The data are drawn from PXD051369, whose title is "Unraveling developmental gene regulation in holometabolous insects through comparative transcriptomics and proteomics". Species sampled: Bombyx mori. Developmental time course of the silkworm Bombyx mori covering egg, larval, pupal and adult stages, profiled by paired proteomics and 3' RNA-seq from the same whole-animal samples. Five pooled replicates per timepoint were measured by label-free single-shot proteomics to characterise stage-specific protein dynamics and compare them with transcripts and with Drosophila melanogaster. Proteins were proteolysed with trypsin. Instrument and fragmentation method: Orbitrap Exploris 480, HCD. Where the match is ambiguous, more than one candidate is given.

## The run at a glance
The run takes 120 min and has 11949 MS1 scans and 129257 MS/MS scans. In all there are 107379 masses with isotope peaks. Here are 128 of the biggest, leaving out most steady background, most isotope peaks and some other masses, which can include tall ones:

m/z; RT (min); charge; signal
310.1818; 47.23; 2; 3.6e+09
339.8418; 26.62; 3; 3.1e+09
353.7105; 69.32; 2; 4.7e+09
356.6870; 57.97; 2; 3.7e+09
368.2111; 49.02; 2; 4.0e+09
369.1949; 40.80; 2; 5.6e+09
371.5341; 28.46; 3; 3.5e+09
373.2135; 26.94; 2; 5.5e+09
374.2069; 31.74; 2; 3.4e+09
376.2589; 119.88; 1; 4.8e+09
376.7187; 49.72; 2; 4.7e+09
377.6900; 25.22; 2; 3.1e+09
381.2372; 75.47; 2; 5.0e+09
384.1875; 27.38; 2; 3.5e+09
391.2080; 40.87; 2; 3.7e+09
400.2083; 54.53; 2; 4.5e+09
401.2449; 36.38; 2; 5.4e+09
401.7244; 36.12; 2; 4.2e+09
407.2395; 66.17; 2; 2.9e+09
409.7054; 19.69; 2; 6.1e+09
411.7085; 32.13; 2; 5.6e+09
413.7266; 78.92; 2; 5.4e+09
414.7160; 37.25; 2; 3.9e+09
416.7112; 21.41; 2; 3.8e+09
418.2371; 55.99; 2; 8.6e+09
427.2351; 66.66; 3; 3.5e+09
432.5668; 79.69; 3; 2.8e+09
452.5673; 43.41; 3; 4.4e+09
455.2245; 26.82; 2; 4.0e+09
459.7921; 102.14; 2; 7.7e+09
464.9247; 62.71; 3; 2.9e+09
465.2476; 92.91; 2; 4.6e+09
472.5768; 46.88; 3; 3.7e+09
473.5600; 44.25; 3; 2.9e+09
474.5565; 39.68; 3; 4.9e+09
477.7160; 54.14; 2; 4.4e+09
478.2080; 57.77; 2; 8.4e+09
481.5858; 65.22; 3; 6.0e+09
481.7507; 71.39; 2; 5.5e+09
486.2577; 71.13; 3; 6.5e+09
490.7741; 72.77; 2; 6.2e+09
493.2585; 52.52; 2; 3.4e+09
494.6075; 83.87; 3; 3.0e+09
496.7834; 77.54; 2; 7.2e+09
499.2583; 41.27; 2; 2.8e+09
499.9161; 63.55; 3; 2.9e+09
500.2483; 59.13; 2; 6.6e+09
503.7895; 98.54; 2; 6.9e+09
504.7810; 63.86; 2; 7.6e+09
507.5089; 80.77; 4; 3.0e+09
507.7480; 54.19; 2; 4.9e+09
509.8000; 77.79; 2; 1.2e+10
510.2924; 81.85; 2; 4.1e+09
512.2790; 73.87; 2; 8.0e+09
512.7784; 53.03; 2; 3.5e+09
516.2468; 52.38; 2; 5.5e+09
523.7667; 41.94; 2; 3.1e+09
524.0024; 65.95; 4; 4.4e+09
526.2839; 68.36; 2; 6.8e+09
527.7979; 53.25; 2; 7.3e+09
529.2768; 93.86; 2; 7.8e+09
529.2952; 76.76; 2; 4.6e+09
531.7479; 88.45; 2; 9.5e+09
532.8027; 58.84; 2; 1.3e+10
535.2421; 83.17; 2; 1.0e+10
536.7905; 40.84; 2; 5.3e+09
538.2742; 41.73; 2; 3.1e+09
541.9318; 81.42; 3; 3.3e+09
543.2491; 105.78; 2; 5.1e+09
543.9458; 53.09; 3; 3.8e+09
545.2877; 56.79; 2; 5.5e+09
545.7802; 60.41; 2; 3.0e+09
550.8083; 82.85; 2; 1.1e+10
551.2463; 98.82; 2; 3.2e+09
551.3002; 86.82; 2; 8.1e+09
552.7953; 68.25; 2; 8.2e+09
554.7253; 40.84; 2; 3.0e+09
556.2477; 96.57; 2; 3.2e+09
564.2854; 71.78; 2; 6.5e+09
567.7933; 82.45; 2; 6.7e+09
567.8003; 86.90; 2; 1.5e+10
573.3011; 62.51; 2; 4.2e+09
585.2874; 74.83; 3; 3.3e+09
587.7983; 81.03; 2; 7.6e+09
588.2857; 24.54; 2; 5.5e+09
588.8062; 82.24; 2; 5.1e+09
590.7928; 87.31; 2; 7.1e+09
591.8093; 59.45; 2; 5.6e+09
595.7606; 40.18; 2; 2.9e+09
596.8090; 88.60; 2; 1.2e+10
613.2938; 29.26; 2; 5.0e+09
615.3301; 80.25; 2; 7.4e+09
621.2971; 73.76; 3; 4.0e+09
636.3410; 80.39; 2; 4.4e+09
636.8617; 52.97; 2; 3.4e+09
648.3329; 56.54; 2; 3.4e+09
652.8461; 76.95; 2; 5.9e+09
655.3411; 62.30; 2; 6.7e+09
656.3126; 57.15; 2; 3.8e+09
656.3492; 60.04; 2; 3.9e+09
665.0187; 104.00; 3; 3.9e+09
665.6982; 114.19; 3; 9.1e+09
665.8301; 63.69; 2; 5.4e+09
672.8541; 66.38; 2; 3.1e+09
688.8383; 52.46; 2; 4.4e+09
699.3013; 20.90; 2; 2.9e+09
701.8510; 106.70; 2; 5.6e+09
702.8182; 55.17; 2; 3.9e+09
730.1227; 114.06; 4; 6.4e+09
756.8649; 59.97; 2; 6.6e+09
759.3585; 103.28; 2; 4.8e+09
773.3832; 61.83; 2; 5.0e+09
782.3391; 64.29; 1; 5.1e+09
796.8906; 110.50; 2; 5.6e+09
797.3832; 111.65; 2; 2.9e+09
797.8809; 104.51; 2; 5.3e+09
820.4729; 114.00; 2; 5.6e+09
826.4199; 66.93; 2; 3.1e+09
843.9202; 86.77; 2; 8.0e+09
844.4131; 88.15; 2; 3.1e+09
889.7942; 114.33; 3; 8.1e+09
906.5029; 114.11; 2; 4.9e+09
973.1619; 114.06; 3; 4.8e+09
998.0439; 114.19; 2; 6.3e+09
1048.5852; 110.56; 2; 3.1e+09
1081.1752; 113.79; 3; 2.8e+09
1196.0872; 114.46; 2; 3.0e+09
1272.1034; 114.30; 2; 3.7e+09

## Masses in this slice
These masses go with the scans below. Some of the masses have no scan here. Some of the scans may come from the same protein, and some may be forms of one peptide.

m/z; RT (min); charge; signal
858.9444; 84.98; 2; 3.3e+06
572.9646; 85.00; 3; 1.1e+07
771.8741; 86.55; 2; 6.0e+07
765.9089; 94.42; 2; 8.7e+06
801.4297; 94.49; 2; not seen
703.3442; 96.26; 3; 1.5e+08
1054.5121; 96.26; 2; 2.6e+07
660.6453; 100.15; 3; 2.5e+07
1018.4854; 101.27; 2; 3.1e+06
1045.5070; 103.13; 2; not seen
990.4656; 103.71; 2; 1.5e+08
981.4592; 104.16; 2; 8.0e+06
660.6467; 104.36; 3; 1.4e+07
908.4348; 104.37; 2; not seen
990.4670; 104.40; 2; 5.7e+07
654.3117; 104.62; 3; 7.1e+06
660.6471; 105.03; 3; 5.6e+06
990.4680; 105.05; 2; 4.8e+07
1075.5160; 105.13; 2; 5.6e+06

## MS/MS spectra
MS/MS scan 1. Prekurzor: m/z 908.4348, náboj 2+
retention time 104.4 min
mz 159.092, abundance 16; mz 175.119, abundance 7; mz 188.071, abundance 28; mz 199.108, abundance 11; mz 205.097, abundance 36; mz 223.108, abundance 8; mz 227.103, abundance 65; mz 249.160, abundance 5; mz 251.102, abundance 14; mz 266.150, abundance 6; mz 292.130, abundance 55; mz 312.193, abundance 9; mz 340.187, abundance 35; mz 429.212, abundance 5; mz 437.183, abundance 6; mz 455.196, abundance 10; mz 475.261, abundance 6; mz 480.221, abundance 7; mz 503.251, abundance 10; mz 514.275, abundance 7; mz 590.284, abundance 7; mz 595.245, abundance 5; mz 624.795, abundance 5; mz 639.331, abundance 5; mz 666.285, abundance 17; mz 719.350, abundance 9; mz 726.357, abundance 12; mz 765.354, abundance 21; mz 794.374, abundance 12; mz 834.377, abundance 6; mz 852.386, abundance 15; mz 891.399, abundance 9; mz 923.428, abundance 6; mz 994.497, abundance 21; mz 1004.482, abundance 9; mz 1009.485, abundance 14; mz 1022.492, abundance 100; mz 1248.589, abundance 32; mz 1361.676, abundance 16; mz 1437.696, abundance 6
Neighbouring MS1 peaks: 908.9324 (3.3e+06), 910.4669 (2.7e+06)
Suggested sequence: AVGHDGEVSGLPEIYSW - 0.99
Source protein: a variant or close relative of Low molecular mass lipoprotein PBMHP-12 (P09335)
What each peak is: {"159.092": "imm W", "199.108": "PE-CO internal", "205.097": "y1", "223.108": "YS-CO internal", "227.103": "PE internal", "251.102": "YS internal", "292.130": "y2", "340.187": "LPE internal", "437.183": "y3-H2O", "455.196": "y3", "480.221": "b5", "503.251": "PEIY internal", "590.284": "PEIYS internal", "624.795": "b13++", "666.285": "b7", "765.354": "b8", "794.374": "y6", "834.377": "b9-H2O", "852.386": "b9", "891.399": "b10-H2O", "994.497": "a11", "1004.482": "b11-H2O", "1022.492": "b11", "1248.589": "b13", "1361.676": "b14"}

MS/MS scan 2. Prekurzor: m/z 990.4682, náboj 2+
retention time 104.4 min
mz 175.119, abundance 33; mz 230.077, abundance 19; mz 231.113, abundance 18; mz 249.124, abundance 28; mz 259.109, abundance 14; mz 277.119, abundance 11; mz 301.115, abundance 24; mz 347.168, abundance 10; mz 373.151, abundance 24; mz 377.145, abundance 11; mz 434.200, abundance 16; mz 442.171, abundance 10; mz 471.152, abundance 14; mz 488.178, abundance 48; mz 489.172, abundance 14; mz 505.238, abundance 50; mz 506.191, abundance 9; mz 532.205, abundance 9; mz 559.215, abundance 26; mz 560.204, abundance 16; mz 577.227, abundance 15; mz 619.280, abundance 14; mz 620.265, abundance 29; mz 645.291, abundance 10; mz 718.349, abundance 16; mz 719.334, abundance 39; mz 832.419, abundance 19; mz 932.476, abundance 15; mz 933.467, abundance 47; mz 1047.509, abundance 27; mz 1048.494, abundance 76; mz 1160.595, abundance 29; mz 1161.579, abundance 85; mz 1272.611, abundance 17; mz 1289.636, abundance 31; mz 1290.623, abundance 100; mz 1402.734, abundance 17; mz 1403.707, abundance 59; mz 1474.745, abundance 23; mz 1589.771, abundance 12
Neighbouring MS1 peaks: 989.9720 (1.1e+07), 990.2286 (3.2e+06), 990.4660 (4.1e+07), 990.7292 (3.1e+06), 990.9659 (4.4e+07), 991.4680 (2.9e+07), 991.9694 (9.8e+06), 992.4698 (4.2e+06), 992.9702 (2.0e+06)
Suggested sequence: EFNDALELDTIVN[Deamidated]ASGDR - 0.98
Source protein: a variant or close relative of Low molecular mass lipoprotein PBMHP-12 (P09335)
What each peak is: {"175.119": "y1", "230.077": "ND internal", "249.124": "a2", "259.109": "b2-H2O", "277.119": "b2", "301.115": "NDA internal", "347.168": "y3", "373.151": "b3-H2O", "377.145": "FND internal", "434.200": "y4", "488.178": "b4-H2O", "505.238": "y5", "506.191": "b4", "559.215": "b5-H2O", "560.204": "b5-NH3", "577.227": "b5", "620.265": "y6", "719.334": "y7", "832.419": "y8", "933.467": "y9", "1048.494": "y10", "1161.579": "y11", "1272.611": "y12-H2O", "1290.623": "y12", "1403.707": "y13", "1474.745": "y14", "1589.771": "y15"}

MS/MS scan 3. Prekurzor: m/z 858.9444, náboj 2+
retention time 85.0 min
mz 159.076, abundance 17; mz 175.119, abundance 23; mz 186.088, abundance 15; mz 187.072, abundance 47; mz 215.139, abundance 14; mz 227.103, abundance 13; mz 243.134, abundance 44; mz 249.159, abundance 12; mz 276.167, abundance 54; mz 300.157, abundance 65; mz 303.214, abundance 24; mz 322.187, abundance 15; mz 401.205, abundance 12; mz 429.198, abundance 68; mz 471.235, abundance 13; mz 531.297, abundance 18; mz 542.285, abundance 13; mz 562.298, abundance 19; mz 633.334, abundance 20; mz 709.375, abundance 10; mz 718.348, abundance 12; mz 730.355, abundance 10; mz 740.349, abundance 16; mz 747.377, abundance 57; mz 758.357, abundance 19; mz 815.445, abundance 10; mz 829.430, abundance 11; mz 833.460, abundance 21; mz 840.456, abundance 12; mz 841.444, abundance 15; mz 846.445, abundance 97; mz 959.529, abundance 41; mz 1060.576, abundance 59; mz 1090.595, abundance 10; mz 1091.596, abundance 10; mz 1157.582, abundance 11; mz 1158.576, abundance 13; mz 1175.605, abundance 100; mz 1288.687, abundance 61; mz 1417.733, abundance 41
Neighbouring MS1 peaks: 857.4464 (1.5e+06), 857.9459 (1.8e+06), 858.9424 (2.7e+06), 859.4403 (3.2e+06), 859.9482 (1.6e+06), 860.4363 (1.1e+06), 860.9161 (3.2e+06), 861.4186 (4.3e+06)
Suggested sequence: DALELDTIVNASGDRK - 0.99
Source protein: a variant or close relative of Low molecular mass lipoprotein PBMHP-12 (P09335)
What each peak is: {"159.076": "a2", "186.088": "NA internal", "187.072": "b2", "215.139": "TI internal", "243.134": "LE internal", "300.157": "b3", "303.214": "y2", "401.205": "a4", "429.198": "b4", "542.285": "b5", "562.298": "y5", "633.334": "y6", "709.375": "y13++", "730.355": "y7-NH3", "740.349": "b7-H2O", "747.377": "y7", "758.357": "b7", "846.445": "y8", "959.529": "y9", "1060.576": "y10", "1158.576": "y11-NH3", "1175.605": "y11", "1288.687": "y12", "1417.733": "y13"}

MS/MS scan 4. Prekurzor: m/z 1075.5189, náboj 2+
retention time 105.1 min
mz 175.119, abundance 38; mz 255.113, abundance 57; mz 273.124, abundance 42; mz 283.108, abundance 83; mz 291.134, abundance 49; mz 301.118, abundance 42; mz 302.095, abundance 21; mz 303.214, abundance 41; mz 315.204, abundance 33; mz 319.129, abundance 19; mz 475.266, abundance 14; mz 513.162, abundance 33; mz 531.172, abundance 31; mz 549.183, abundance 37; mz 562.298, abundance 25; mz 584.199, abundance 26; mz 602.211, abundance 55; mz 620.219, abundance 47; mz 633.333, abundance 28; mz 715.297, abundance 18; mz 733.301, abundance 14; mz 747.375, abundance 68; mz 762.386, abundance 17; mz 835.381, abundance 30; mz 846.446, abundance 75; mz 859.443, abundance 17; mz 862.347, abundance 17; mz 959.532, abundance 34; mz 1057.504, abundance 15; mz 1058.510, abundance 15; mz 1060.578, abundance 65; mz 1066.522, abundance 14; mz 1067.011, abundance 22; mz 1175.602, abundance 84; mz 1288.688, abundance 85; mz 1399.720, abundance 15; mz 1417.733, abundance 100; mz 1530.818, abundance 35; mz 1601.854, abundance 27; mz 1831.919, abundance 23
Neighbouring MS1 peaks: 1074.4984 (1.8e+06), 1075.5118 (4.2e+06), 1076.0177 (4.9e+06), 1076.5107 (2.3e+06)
Suggested sequence: [Carbamyl]-EFNDALELDTIVNASGDRK - 0.25
Source protein: a variant or close relative of Low molecular mass lipoprotein PBMHP-12 (P09335), if the peptide is right
What each peak is: {"303.214": "y2", "475.266": "y4", "562.298": "y5", "633.333": "y6", "715.297": "b6-H2O", "747.375": "y7", "846.446": "y8", "959.532": "y9", "1060.578": "y10", "1066.522": "parent-H2O++", "1067.011": "parent-NH3++", "1175.602": "y11", "1288.688": "y12", "1399.720": "y13-H2O", "1417.733": "y13", "1530.818": "y14", "1601.854": "y15"}

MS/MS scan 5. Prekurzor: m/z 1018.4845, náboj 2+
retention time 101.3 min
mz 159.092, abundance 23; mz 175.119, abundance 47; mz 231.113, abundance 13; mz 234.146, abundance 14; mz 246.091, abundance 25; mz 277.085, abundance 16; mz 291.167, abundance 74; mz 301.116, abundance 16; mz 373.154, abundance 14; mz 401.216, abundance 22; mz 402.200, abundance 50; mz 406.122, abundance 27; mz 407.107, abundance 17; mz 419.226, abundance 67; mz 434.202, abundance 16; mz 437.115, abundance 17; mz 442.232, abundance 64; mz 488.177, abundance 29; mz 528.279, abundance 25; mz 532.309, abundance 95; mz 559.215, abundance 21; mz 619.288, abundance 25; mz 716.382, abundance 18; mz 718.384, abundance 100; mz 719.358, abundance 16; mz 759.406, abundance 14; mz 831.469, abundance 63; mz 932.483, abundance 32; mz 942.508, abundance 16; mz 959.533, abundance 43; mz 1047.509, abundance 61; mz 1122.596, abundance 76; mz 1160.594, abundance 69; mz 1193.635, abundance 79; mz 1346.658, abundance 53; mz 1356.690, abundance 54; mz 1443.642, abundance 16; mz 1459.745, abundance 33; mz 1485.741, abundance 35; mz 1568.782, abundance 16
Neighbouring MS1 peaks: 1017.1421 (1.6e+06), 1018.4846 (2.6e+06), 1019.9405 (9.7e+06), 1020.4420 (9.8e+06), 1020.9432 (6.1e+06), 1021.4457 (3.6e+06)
Suggested sequence: EFNDALE[Carbamidomethyl]LDTIVNASGDR - 0.40
Source protein: a variant or close relative of Low molecular mass lipoprotein PBMHP-12 (P09335), if the peptide is right
What each peak is: {"175.119": "y1", "301.116": "NDA internal", "373.154": "b3-H2O", "434.202": "y4", "488.177": "b4-H2O", "559.215": "b5-H2O", "932.483": "y9", "1047.509": "y10", "1160.594": "y11", "1346.658": "y12", "1459.745": "y13"}

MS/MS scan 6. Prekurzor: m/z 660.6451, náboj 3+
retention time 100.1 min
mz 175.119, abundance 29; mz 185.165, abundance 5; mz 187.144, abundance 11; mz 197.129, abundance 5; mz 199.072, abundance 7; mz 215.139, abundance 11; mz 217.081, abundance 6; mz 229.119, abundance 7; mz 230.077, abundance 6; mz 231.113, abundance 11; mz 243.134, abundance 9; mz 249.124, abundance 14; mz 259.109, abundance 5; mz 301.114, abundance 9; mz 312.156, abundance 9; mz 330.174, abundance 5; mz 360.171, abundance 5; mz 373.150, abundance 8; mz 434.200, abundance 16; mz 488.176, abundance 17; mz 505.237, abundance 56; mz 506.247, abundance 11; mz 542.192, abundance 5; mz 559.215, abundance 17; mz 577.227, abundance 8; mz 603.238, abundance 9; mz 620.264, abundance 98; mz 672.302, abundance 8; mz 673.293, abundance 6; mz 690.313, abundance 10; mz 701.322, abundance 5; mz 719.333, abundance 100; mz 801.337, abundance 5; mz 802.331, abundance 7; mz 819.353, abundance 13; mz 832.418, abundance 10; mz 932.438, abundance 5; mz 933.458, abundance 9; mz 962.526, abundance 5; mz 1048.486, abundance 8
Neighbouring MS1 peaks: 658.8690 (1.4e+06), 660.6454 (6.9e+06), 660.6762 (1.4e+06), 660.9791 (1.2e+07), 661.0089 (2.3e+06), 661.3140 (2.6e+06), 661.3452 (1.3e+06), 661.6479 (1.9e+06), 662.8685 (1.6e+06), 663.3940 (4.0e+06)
Same neutral mass as scan 2, in a different charge state, but 4 min earlier. The peaks in common include scan 2's y1, y4, y5, y6, y7, y8, y9 and y10.
Suggested sequence: EFNDALELDTIVN[Deamidated]ASGDR - 0.99
Source protein: a variant or close relative of Low molecular mass lipoprotein PBMHP-12 (P09335)
What each peak is: {"175.119": "y1", "187.144": "TI-CO internal", "197.129": "TI-H2O internal", "199.072": "DT-H2O internal", "215.139": "TI internal", "217.081": "DT internal", "229.119": "LD internal", "230.077": "ND internal", "243.134": "LE internal", "249.124": "a2", "259.109": "b2-H2O", "301.114": "NDA internal", "360.171": "y7++", "373.150": "b3-H2O", "434.200": "y4", "488.176": "b4-H2O", "505.237": "y5", "559.215": "b5-H2O", "577.227": "b5", "603.238": "y6-NH3", "620.264": "y6", "672.302": "b6-H2O", "690.313": "b6", "701.322": "y7-H2O", "719.333": "y7", "801.337": "b7-H2O", "802.331": "b7-NH3", "819.353": "b7", "832.418": "y8", "932.438": "b8", "933.458": "y9", "1048.486": "y10"}

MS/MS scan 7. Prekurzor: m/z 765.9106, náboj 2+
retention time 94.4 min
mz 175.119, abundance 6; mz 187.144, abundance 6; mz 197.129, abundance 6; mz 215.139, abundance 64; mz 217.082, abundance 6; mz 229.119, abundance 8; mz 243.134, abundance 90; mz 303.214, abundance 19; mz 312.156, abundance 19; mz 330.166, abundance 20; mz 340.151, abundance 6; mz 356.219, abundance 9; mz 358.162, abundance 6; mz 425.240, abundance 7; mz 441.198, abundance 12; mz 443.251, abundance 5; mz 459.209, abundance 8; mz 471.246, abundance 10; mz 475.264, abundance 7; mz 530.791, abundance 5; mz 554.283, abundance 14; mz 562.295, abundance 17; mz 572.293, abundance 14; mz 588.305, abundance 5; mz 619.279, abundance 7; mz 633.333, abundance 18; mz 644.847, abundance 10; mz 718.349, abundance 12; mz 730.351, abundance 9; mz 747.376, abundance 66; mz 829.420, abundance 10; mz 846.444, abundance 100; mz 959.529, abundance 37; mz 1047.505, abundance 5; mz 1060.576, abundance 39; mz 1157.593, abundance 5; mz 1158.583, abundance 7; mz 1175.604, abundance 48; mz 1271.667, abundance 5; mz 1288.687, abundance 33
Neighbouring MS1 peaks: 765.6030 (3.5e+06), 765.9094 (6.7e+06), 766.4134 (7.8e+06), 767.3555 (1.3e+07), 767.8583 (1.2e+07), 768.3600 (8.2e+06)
Relative to scan 3, this peptide measures about 186.07 Da lighter. Recurring here: that scan's y5, y6, y7, y8, y9, y10, y11 and y12. Shifted by that mass: scan 3's b4 to 243.134 (b2 here), b5 to 356.219 (b3 here), b7 to 572.293 (b5 here).
Suggested sequence: LELDTIVNASGDRK - 0.99
Source protein: a variant or close relative of Low molecular mass lipoprotein PBMHP-12 (P09335)
What each peak is: {"215.139": "a2", "217.082": "DT internal", "229.119": "LD internal", "243.134": "b2", "303.214": "y2", "312.156": "LDT-H2O internal", "330.166": "LDT internal", "340.151": "ELD-H2O internal", "356.219": "b3", "358.162": "ELD internal", "443.251": "a4", "459.209": "ELDT internal", "471.246": "b4", "475.264": "y4", "530.791": "y10++", "554.283": "b5-H2O", "562.295": "y5", "572.293": "b5", "588.305": "y11++", "633.333": "y6", "644.847": "y12++", "730.351": "y7-NH3", "747.376": "y7", "829.420": "y8-NH3", "846.444": "y8", "959.529": "y9", "1060.576": "y10", "1157.593": "y11-H2O", "1158.583": "y11-NH3", "1175.604": "y11", "1271.667": "y12-NH3", "1288.687": "y12"}

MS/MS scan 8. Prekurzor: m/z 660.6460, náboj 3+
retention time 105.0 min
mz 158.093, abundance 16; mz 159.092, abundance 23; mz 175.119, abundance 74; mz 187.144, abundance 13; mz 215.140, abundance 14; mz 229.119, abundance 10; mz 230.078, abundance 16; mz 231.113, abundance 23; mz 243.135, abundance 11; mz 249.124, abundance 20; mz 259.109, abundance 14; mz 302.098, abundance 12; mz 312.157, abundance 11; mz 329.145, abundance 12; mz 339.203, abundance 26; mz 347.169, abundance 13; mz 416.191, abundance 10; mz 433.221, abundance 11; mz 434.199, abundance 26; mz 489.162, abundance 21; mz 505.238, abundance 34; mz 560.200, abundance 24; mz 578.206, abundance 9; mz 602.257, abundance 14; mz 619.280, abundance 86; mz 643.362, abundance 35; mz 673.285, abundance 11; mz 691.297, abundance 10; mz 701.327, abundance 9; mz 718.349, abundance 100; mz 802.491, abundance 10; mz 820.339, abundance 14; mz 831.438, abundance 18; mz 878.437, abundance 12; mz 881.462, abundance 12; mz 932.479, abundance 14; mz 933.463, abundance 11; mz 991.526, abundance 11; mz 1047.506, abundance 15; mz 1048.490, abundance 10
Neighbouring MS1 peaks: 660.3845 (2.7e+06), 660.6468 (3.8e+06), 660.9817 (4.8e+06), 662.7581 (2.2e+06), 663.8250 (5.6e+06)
The same precursor as scan 6, but 5 min later. A modification may sit on another residue here, which would move the fragments between the two sites. Recurring here: scan 6's y1, y4 and y5.
Suggested sequence: EFN[Deamidated]DALELDTIVNASGDR - 0.95
Source protein: a variant or close relative of Low molecular mass lipoprotein PBMHP-12 (P09335)
What each peak is: {"158.093": "y1-NH3", "175.119": "y1", "187.144": "TI-CO internal", "215.140": "TI internal", "229.119": "LD internal", "243.135": "LE internal", "249.124": "a2", "259.109": "b2-H2O", "302.098": "N[Deamidated]DA internal", "347.169": "y3", "416.191": "y4-H2O", "434.199": "y4", "489.162": "b4-H2O", "505.238": "y5", "560.200": "b5-H2O", "578.206": "b5", "602.257": "y6-NH3", "619.280": "y6", "673.285": "b6-H2O", "691.297": "b6", "701.327": "y7-NH3", "718.349": "y7", "820.339": "b7", "831.438": "y8", "932.479": "y9", "1047.506": "y10"}

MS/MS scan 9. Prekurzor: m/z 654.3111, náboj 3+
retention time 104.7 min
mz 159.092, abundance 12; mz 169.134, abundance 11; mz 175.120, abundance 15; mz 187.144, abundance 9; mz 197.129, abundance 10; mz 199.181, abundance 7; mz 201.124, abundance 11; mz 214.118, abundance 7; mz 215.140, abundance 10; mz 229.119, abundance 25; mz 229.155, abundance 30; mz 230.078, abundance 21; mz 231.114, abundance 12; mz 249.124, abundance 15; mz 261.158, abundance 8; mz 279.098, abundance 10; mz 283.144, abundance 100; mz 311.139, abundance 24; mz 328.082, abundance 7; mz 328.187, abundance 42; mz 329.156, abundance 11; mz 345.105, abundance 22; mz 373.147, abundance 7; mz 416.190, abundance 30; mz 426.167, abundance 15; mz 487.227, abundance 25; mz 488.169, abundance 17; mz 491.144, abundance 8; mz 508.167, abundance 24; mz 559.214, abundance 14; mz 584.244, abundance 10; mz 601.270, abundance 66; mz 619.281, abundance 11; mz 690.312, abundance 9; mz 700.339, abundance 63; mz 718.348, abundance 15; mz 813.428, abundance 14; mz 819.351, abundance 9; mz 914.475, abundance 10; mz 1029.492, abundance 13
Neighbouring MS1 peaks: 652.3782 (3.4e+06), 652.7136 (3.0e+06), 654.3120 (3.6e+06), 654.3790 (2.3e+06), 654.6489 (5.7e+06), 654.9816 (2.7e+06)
Suggested sequence: no reliable match

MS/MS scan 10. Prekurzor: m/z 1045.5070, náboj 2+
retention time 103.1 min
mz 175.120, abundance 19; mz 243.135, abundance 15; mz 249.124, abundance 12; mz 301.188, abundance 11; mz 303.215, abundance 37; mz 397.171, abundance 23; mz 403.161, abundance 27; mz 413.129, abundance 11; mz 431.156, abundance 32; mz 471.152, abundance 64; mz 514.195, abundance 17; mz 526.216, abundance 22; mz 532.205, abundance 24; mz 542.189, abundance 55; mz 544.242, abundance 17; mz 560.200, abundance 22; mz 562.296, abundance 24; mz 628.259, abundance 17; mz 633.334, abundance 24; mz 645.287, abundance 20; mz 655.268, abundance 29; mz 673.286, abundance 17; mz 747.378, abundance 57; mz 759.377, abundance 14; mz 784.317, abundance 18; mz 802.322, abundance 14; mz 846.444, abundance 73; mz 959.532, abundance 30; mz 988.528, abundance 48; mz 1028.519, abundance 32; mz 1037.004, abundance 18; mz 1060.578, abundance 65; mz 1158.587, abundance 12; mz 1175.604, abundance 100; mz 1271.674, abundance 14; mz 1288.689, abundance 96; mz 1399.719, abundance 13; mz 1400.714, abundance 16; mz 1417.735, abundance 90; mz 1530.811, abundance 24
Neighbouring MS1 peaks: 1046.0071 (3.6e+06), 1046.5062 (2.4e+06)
Against scan 3, this peptide measures about 373.13 Da heavier. Recurring here: scan 3's y6, y7, y8, y9, y10, y11, y12 and y13. Moved by the same mass: that scan's b2 to 560.200 (b5 here), b3 to 673.286 (b6 here), b4 to 802.322 (b7 here).
Suggested sequence: EFN[Ammonia-loss]DALELDTIVNASGDRK - 0.70
Source protein: a variant or close relative of Low molecular mass lipoprotein PBMHP-12 (P09335), if the peptide is right
What each peak is: {"243.135": "LE internal", "249.124": "a2", "303.215": "y2", "397.171": "N[Ammonia-loss]DAL internal", "431.156": "FN[Ammonia-loss]DA internal", "471.152": "b4-H2O", "532.205": "a5", "542.189": "b5-H2O", "560.200": "b5", "562.296": "y5", "633.334": "y6", "645.287": "a6", "655.268": "b6-H2O", "673.286": "b6", "747.378": "y7", "784.317": "b7-H2O", "802.322": "b7", "846.444": "y8", "959.532": "y9", "1037.004": "parent-NH3++", "1060.578": "y10", "1158.587": "y11-NH3", "1175.604": "y11", "1271.674": "y12-NH3", "1288.689": "y12", "1399.719": "y13-H2O", "1400.714": "y13-NH3", "1417.735": "y13", "1530.811": "y14"}

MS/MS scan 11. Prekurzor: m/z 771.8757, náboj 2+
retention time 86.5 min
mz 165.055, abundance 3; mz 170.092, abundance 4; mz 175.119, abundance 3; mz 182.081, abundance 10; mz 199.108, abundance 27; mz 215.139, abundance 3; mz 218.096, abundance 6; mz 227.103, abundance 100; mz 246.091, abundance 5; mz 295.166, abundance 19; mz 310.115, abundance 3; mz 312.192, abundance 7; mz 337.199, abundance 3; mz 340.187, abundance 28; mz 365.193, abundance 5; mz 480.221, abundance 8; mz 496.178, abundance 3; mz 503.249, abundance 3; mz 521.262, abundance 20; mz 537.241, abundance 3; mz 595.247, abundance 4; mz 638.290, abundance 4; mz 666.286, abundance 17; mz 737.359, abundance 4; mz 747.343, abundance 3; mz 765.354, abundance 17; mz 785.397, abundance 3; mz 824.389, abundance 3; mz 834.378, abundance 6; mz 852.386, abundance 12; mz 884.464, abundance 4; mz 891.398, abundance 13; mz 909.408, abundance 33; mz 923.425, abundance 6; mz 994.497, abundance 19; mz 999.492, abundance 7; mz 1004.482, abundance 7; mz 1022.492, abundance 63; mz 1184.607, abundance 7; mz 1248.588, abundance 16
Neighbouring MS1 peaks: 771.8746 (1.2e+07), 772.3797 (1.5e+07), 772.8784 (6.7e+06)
Relative to scan 1, this peptide measures about 273.12 Da lighter. Recurring here: that scan's b5, b7, b8, b9, b11 and b13. Moved by the same mass: scan 1's y3 to 182.081 (y1 here), y6 to 521.262 (y4 here).
Suggested sequence: AVGHDGEVSGLPEIY - 0.99
Source protein: a variant or close relative of Low molecular mass lipoprotein PBMHP-12 (P09335)
What each peak is: {"182.081": "y1", "199.108": "PE-CO internal", "227.103": "PE internal", "295.166": "y2", "310.115": "GHD internal", "337.199": "a4", "340.187": "LPE internal", "365.193": "b4", "480.221": "b5", "503.249": "y4-H2O", "521.262": "y4", "537.241": "b6", "638.290": "a7", "666.286": "b7", "737.359": "a8", "747.343": "b8-H2O", "765.354": "b8", "824.389": "a9", "834.378": "b9-H2O", "852.386": "b9", "891.398": "b10-H2O", "909.408": "b10", "994.497": "a11", "1004.482": "b11-H2O", "1022.492": "b11", "1248.588": "b13"}

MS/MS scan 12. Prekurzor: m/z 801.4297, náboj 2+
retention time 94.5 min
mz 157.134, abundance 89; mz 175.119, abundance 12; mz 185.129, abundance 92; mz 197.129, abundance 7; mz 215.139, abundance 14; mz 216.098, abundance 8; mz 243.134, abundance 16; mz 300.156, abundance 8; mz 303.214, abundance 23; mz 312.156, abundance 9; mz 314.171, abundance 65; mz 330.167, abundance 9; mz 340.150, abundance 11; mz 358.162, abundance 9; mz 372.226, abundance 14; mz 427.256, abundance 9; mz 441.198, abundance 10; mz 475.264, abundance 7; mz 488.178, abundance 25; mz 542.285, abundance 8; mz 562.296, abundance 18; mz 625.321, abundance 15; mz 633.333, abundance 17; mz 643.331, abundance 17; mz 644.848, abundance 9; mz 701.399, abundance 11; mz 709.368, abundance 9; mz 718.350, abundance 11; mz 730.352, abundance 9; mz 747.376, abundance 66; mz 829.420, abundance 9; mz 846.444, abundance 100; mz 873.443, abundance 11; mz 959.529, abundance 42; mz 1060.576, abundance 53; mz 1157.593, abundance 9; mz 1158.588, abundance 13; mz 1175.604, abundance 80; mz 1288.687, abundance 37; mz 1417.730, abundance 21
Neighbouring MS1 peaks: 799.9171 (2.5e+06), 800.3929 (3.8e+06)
Compared with scan 7, the neutral mass is about 71.04 Da heavier. Recurring here: scan 7's y6, y7, y8, y9, y10, y11, y12 and y12++. Moved by the same mass: that scan's b2 to 314.171 (b3 here), b3 to 427.256 (b4 here), b4 to 542.285 (b5 here), b5 to 643.331 (b6 here).
Suggested sequence: ALELDTIVNASGDRK - 0.99
Source protein: a variant or close relative of Low molecular mass lipoprotein PBMHP-12 (P09335)
What each peak is: {"157.134": "a2", "185.129": "b2", "197.129": "TI-H2O internal", "215.139": "TI internal", "216.098": "ASG internal", "243.134": "LE internal", "303.214": "y2", "312.156": "LDT-H2O internal", "314.171": "b3", "330.167": "LDT internal", "340.150": "ELD-H2O internal", "358.162": "ELD internal", "427.256": "b4", "475.264": "y4", "542.285": "b5", "562.296": "y5", "625.321": "b6-H2O", "633.333": "y6", "643.331": "b6", "644.848": "y12++", "709.368": "y13++", "730.352": "y7-NH3", "747.376": "y7", "829.420": "y8-NH3", "846.444": "y8", "959.529": "y9", "1060.576": "y10", "1157.593": "y11-H2O", "1158.588": "y11-H2O isotope", "1175.604": "y11", "1288.687": "y12", "1417.730": "y13"}

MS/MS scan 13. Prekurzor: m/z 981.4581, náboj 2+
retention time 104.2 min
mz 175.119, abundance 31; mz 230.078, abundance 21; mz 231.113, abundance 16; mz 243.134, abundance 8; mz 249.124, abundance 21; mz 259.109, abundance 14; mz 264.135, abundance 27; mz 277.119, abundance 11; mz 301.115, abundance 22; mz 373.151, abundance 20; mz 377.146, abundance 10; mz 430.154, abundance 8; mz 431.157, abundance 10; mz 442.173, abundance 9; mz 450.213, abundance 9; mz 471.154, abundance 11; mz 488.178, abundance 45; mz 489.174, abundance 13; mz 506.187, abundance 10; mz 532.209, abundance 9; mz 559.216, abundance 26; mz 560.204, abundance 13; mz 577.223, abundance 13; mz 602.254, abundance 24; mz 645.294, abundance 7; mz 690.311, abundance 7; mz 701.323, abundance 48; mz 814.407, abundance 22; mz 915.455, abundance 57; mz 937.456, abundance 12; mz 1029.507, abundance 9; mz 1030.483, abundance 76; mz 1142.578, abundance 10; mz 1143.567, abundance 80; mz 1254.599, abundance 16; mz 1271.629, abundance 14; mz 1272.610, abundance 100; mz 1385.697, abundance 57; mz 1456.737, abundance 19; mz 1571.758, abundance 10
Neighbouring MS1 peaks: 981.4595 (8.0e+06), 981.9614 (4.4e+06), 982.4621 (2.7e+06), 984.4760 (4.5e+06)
Compared with scan 6, the neutral mass is about 18.01 Da lighter. The peaks in common include scan 6's b5, b6 and y1. Shifted by that mass: scan 6's y6 to 602.254, y7 to 701.323, y8 to 814.407, y9 to 915.455, y10 to 1030.483.
Suggested sequence: EFNDALELDTIVN[Ammonia-loss]ASGDR - 0.70
Source protein: a variant or close relative of Low molecular mass lipoprotein PBMHP-12 (P09335), if the peptide is right
What each peak is: {"175.119": "y1", "230.078": "ND internal", "243.134": "LE internal", "249.124": "a2", "259.109": "b2-H2O", "277.119": "b2", "301.115": "NDA internal", "373.151": "b3-H2O", "377.146": "FND internal", "488.178": "b4-H2O", "506.187": "b4", "559.216": "b5-H2O", "560.204": "b5-NH3", "577.223": "b5", "602.254": "y6", "690.311": "b6", "701.323": "y7", "814.407": "y8", "915.455": "y9", "1030.483": "y10", "1143.567": "y11", "1254.599": "y12-H2O", "1272.610": "y12", "1385.697": "y13", "1456.737": "y14", "1571.758": "y15"}

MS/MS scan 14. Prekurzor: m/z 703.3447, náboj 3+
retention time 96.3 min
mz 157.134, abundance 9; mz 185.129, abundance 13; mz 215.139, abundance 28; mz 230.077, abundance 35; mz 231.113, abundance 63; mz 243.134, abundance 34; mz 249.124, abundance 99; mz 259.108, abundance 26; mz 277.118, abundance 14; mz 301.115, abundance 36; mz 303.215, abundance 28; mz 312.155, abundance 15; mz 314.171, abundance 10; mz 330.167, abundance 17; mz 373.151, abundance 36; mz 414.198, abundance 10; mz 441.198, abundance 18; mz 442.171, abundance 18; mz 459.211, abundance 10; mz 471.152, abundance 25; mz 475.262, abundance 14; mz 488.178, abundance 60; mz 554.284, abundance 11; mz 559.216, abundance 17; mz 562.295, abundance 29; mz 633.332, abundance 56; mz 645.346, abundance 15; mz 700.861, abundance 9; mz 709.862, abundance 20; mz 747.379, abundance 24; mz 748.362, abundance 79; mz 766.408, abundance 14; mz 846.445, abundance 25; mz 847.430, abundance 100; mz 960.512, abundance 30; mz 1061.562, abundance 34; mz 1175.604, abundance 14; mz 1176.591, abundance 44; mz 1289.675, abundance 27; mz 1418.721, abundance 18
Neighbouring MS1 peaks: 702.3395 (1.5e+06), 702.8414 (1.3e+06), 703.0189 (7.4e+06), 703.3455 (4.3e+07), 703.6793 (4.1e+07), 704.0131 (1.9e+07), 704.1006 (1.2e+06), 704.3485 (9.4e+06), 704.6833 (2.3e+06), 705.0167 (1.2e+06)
Against scan 2, this peptide measures about 128.09 Da heavier. The peaks in common include that scan's b2. Moved by the same mass: scan 2's y1 to 303.215 (y2 here), y3 to 475.262 (y4 here), y4 to 562.295 (y5 here), y5 to 633.332 (y6 here), y6 to 748.362 (y7 here).
Suggested sequence: EFNDALELDTIVN[Deamidated]ASGDRK - 0.99
Source protein: a variant or close relative of Low molecular mass lipoprotein PBMHP-12 (P09335)
What each peak is: {"157.134": "AL-CO internal", "185.129": "AL internal", "215.139": "TI internal", "230.077": "ND internal", "243.134": "LE internal", "249.124": "a2", "259.108": "b2-H2O", "277.118": "b2", "301.115": "NDA internal", "303.215": "y2", "312.155": "LDT-H2O internal", "314.171": "ALE internal", "330.167": "LDT internal", "373.151": "b3-H2O", "414.198": "NDAL internal", "459.211": "ELDT internal", "475.262": "y4", "488.178": "b4-H2O", "559.216": "b5-H2O", "562.295": "y5", "633.332": "y6", "645.346": "y12++", "700.861": "y13-H2O++", "709.862": "y13++", "748.362": "y7", "766.408": "y14++", "847.430": "y8", "960.512": "y9", "1061.562": "y10", "1176.591": "y11", "1289.675": "y12", "1418.721": "y13"}

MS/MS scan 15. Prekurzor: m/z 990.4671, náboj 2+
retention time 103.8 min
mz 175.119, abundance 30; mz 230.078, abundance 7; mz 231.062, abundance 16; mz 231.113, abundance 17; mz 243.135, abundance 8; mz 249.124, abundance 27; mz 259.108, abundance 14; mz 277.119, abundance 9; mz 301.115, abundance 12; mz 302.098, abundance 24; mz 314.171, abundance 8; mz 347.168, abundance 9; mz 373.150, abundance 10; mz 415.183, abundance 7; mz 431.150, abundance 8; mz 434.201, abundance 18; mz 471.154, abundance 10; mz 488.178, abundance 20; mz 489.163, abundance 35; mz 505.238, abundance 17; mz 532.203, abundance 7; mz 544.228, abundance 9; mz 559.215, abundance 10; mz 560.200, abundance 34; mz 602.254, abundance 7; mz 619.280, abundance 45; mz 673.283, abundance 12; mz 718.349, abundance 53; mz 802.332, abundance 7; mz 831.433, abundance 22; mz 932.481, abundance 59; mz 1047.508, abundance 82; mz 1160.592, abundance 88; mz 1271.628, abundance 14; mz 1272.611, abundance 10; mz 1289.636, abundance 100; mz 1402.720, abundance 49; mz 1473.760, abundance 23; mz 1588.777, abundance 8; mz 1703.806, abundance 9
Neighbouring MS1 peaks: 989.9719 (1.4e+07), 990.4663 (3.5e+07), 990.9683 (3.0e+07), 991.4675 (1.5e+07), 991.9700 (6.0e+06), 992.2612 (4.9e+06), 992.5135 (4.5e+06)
Suggested sequence: EFNDALELDTIVNASGDR isolated at M+1 - 0.65; EFN[Deamidated]DALELDTIVNASGDR - 0.20
Source protein: a variant or close relative of Low molecular mass lipoprotein PBMHP-12 (P09335)
What each peak is, taking the likeliest candidate: {"175.119": "y1", "230.078": "ND internal", "243.135": "LE internal", "249.124": "a2", "259.108": "b2-H2O", "277.119": "b2", "301.115": "NDA internal", "314.171": "ALE internal", "347.168": "y3", "373.150": "b3-H2O", "434.201": "y4", "488.178": "b4-H2O", "489.163": "b4-NH3", "505.238": "y5", "559.215": "b5-H2O", "560.200": "b5-NH3", "602.254": "y6-NH3", "619.280": "y6", "673.283": "b6-NH3", "718.349": "y7", "802.332": "b7-NH3", "831.433": "y8", "932.481": "y9", "1047.508": "y10", "1160.592": "y11", "1271.628": "y12-H2O", "1272.611": "y12-NH3", "1289.636": "y12", "1402.720": "y13", "1473.760": "y14", "1588.777": "y15"}

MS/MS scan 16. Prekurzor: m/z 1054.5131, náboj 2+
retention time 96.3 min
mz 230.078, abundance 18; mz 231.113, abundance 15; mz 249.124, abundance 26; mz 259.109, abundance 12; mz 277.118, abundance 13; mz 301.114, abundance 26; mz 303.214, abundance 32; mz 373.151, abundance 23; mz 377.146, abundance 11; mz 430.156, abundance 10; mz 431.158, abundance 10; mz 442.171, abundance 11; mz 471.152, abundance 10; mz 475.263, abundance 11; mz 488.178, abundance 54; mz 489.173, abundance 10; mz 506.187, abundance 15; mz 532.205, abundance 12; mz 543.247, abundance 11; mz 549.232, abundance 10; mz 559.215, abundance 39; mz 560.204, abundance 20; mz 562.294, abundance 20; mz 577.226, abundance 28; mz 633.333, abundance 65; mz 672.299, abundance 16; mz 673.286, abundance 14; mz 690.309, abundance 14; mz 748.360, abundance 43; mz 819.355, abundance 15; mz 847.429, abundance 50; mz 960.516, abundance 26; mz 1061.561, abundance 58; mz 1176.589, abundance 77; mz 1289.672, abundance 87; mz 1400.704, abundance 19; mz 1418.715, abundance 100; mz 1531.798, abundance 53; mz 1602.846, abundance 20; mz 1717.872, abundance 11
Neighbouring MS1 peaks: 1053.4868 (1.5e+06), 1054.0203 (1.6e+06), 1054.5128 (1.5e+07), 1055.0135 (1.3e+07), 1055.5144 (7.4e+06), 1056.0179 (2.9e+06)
The same neutral mass as scan 14, in a different charge state and at about the same time. Recurring here: scan 14's y6, y7, y8, y9, y10, y11, y12 and y13.
Suggested sequence: EFNDALELDTIVN[Deamidated]ASGDRK - 0.99
Source protein: a variant or close relative of Low molecular mass lipoprotein PBMHP-12 (P09335)
What each peak is: {"230.078": "ND internal", "249.124": "a2", "259.109": "b2-H2O", "277.118": "b2", "301.114": "NDA internal", "303.214": "y2", "373.151": "b3-H2O", "377.146": "FND internal", "475.263": "y4", "488.178": "b4-H2O", "506.187": "b4", "549.232": "a5", "559.215": "b5-H2O", "560.204": "b5-NH3", "562.294": "y5", "577.226": "b5", "633.333": "y6", "672.299": "b6-H2O", "673.286": "b6-NH3", "690.309": "b6", "748.360": "y7", "819.355": "b7", "847.429": "y8", "960.516": "y9", "1061.561": "y10", "1176.589": "y11", "1289.672": "y12", "1400.704": "y13-H2O", "1418.715": "y13", "1531.798": "y14", "1602.846": "y15", "1717.872": "y16"}

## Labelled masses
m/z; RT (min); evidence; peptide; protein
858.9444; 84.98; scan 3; DALELDTIVNASGDRK; a variant or close relative of Low molecular mass lipoprotein PBMHP-12 (P09335)
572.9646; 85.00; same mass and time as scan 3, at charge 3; DALELDTIVNASGDRK; a variant or close relative of Low molecular mass lipoprotein PBMHP-12 (P09335)
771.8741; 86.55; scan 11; AVGHDGEVSGLPEIY; a variant or close relative of Low molecular mass lipoprotein PBMHP-12 (P09335)
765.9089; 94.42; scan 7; LELDTIVNASGDRK; a variant or close relative of Low molecular mass lipoprotein PBMHP-12 (P09335)
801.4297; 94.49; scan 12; ALELDTIVNASGDRK; a variant or close relative of Low molecular mass lipoprotein PBMHP-12 (P09335)
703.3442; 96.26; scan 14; EFNDALELDTIVN[Deamidated]ASGDRK; a variant or close relative of Low molecular mass lipoprotein PBMHP-12 (P09335)
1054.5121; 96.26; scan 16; EFNDALELDTIVN[Deamidated]ASGDRK; a variant or close relative of Low molecular mass lipoprotein PBMHP-12 (P09335)
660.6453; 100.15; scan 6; EFNDALELDTIVN[Deamidated]ASGDR; a variant or close relative of Low molecular mass lipoprotein PBMHP-12 (P09335)
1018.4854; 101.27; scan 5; EFNDALE[Carbamidomethyl]LDTIVNASGDR (only a guess); a variant or close relative of Low molecular mass lipoprotein PBMHP-12 (P09335), if the peptide is right
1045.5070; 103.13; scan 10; EFN[Ammonia-loss]DALELDTIVNASGDRK (uncertain); a variant or close relative of Low molecular mass lipoprotein PBMHP-12 (P09335), if the peptide is right
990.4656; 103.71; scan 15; EFNDALELDTIVNASGDR isolated at M+1 (uncertain); a variant or close relative of Low molecular mass lipoprotein PBMHP-12 (P09335)
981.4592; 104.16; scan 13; EFNDALELDTIVN[Ammonia-loss]ASGDR (uncertain); a variant or close relative of Low molecular mass lipoprotein PBMHP-12 (P09335), if the peptide is right
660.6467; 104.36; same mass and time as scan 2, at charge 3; EFNDALELDTIVN[Deamidated]ASGDR; a variant or close relative of Low molecular mass lipoprotein PBMHP-12 (P09335)
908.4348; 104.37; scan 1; AVGHDGEVSGLPEIYSW; a variant or close relative of Low molecular mass lipoprotein PBMHP-12 (P09335)
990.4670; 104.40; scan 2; EFNDALELDTIVN[Deamidated]ASGDR; a variant or close relative of Low molecular mass lipoprotein PBMHP-12 (P09335)
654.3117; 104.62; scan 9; unknown; -
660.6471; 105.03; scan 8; EFN[Deamidated]DALELDTIVNASGDR; a variant or close relative of Low molecular mass lipoprotein PBMHP-12 (P09335)
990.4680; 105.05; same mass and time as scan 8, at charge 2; EFN[Deamidated]DALELDTIVNASGDR; a variant or close relative of Low molecular mass lipoprotein PBMHP-12 (P09335)
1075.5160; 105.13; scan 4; [Carbamyl]-EFNDALELDTIVNASGDRK (only a guess); a variant or close relative of Low molecular mass lipoprotein PBMHP-12 (P09335), if the peptide is right

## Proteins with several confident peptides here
- Scans 1, 2, 3, 6, 7, 8, 11, 12, 14, 15 and 16: 7 peptides of Low molecular mass lipoprotein PBMHP-12 (P09335) or of its close relatives. Scans 4, 5, 10 and 13 may belong here too.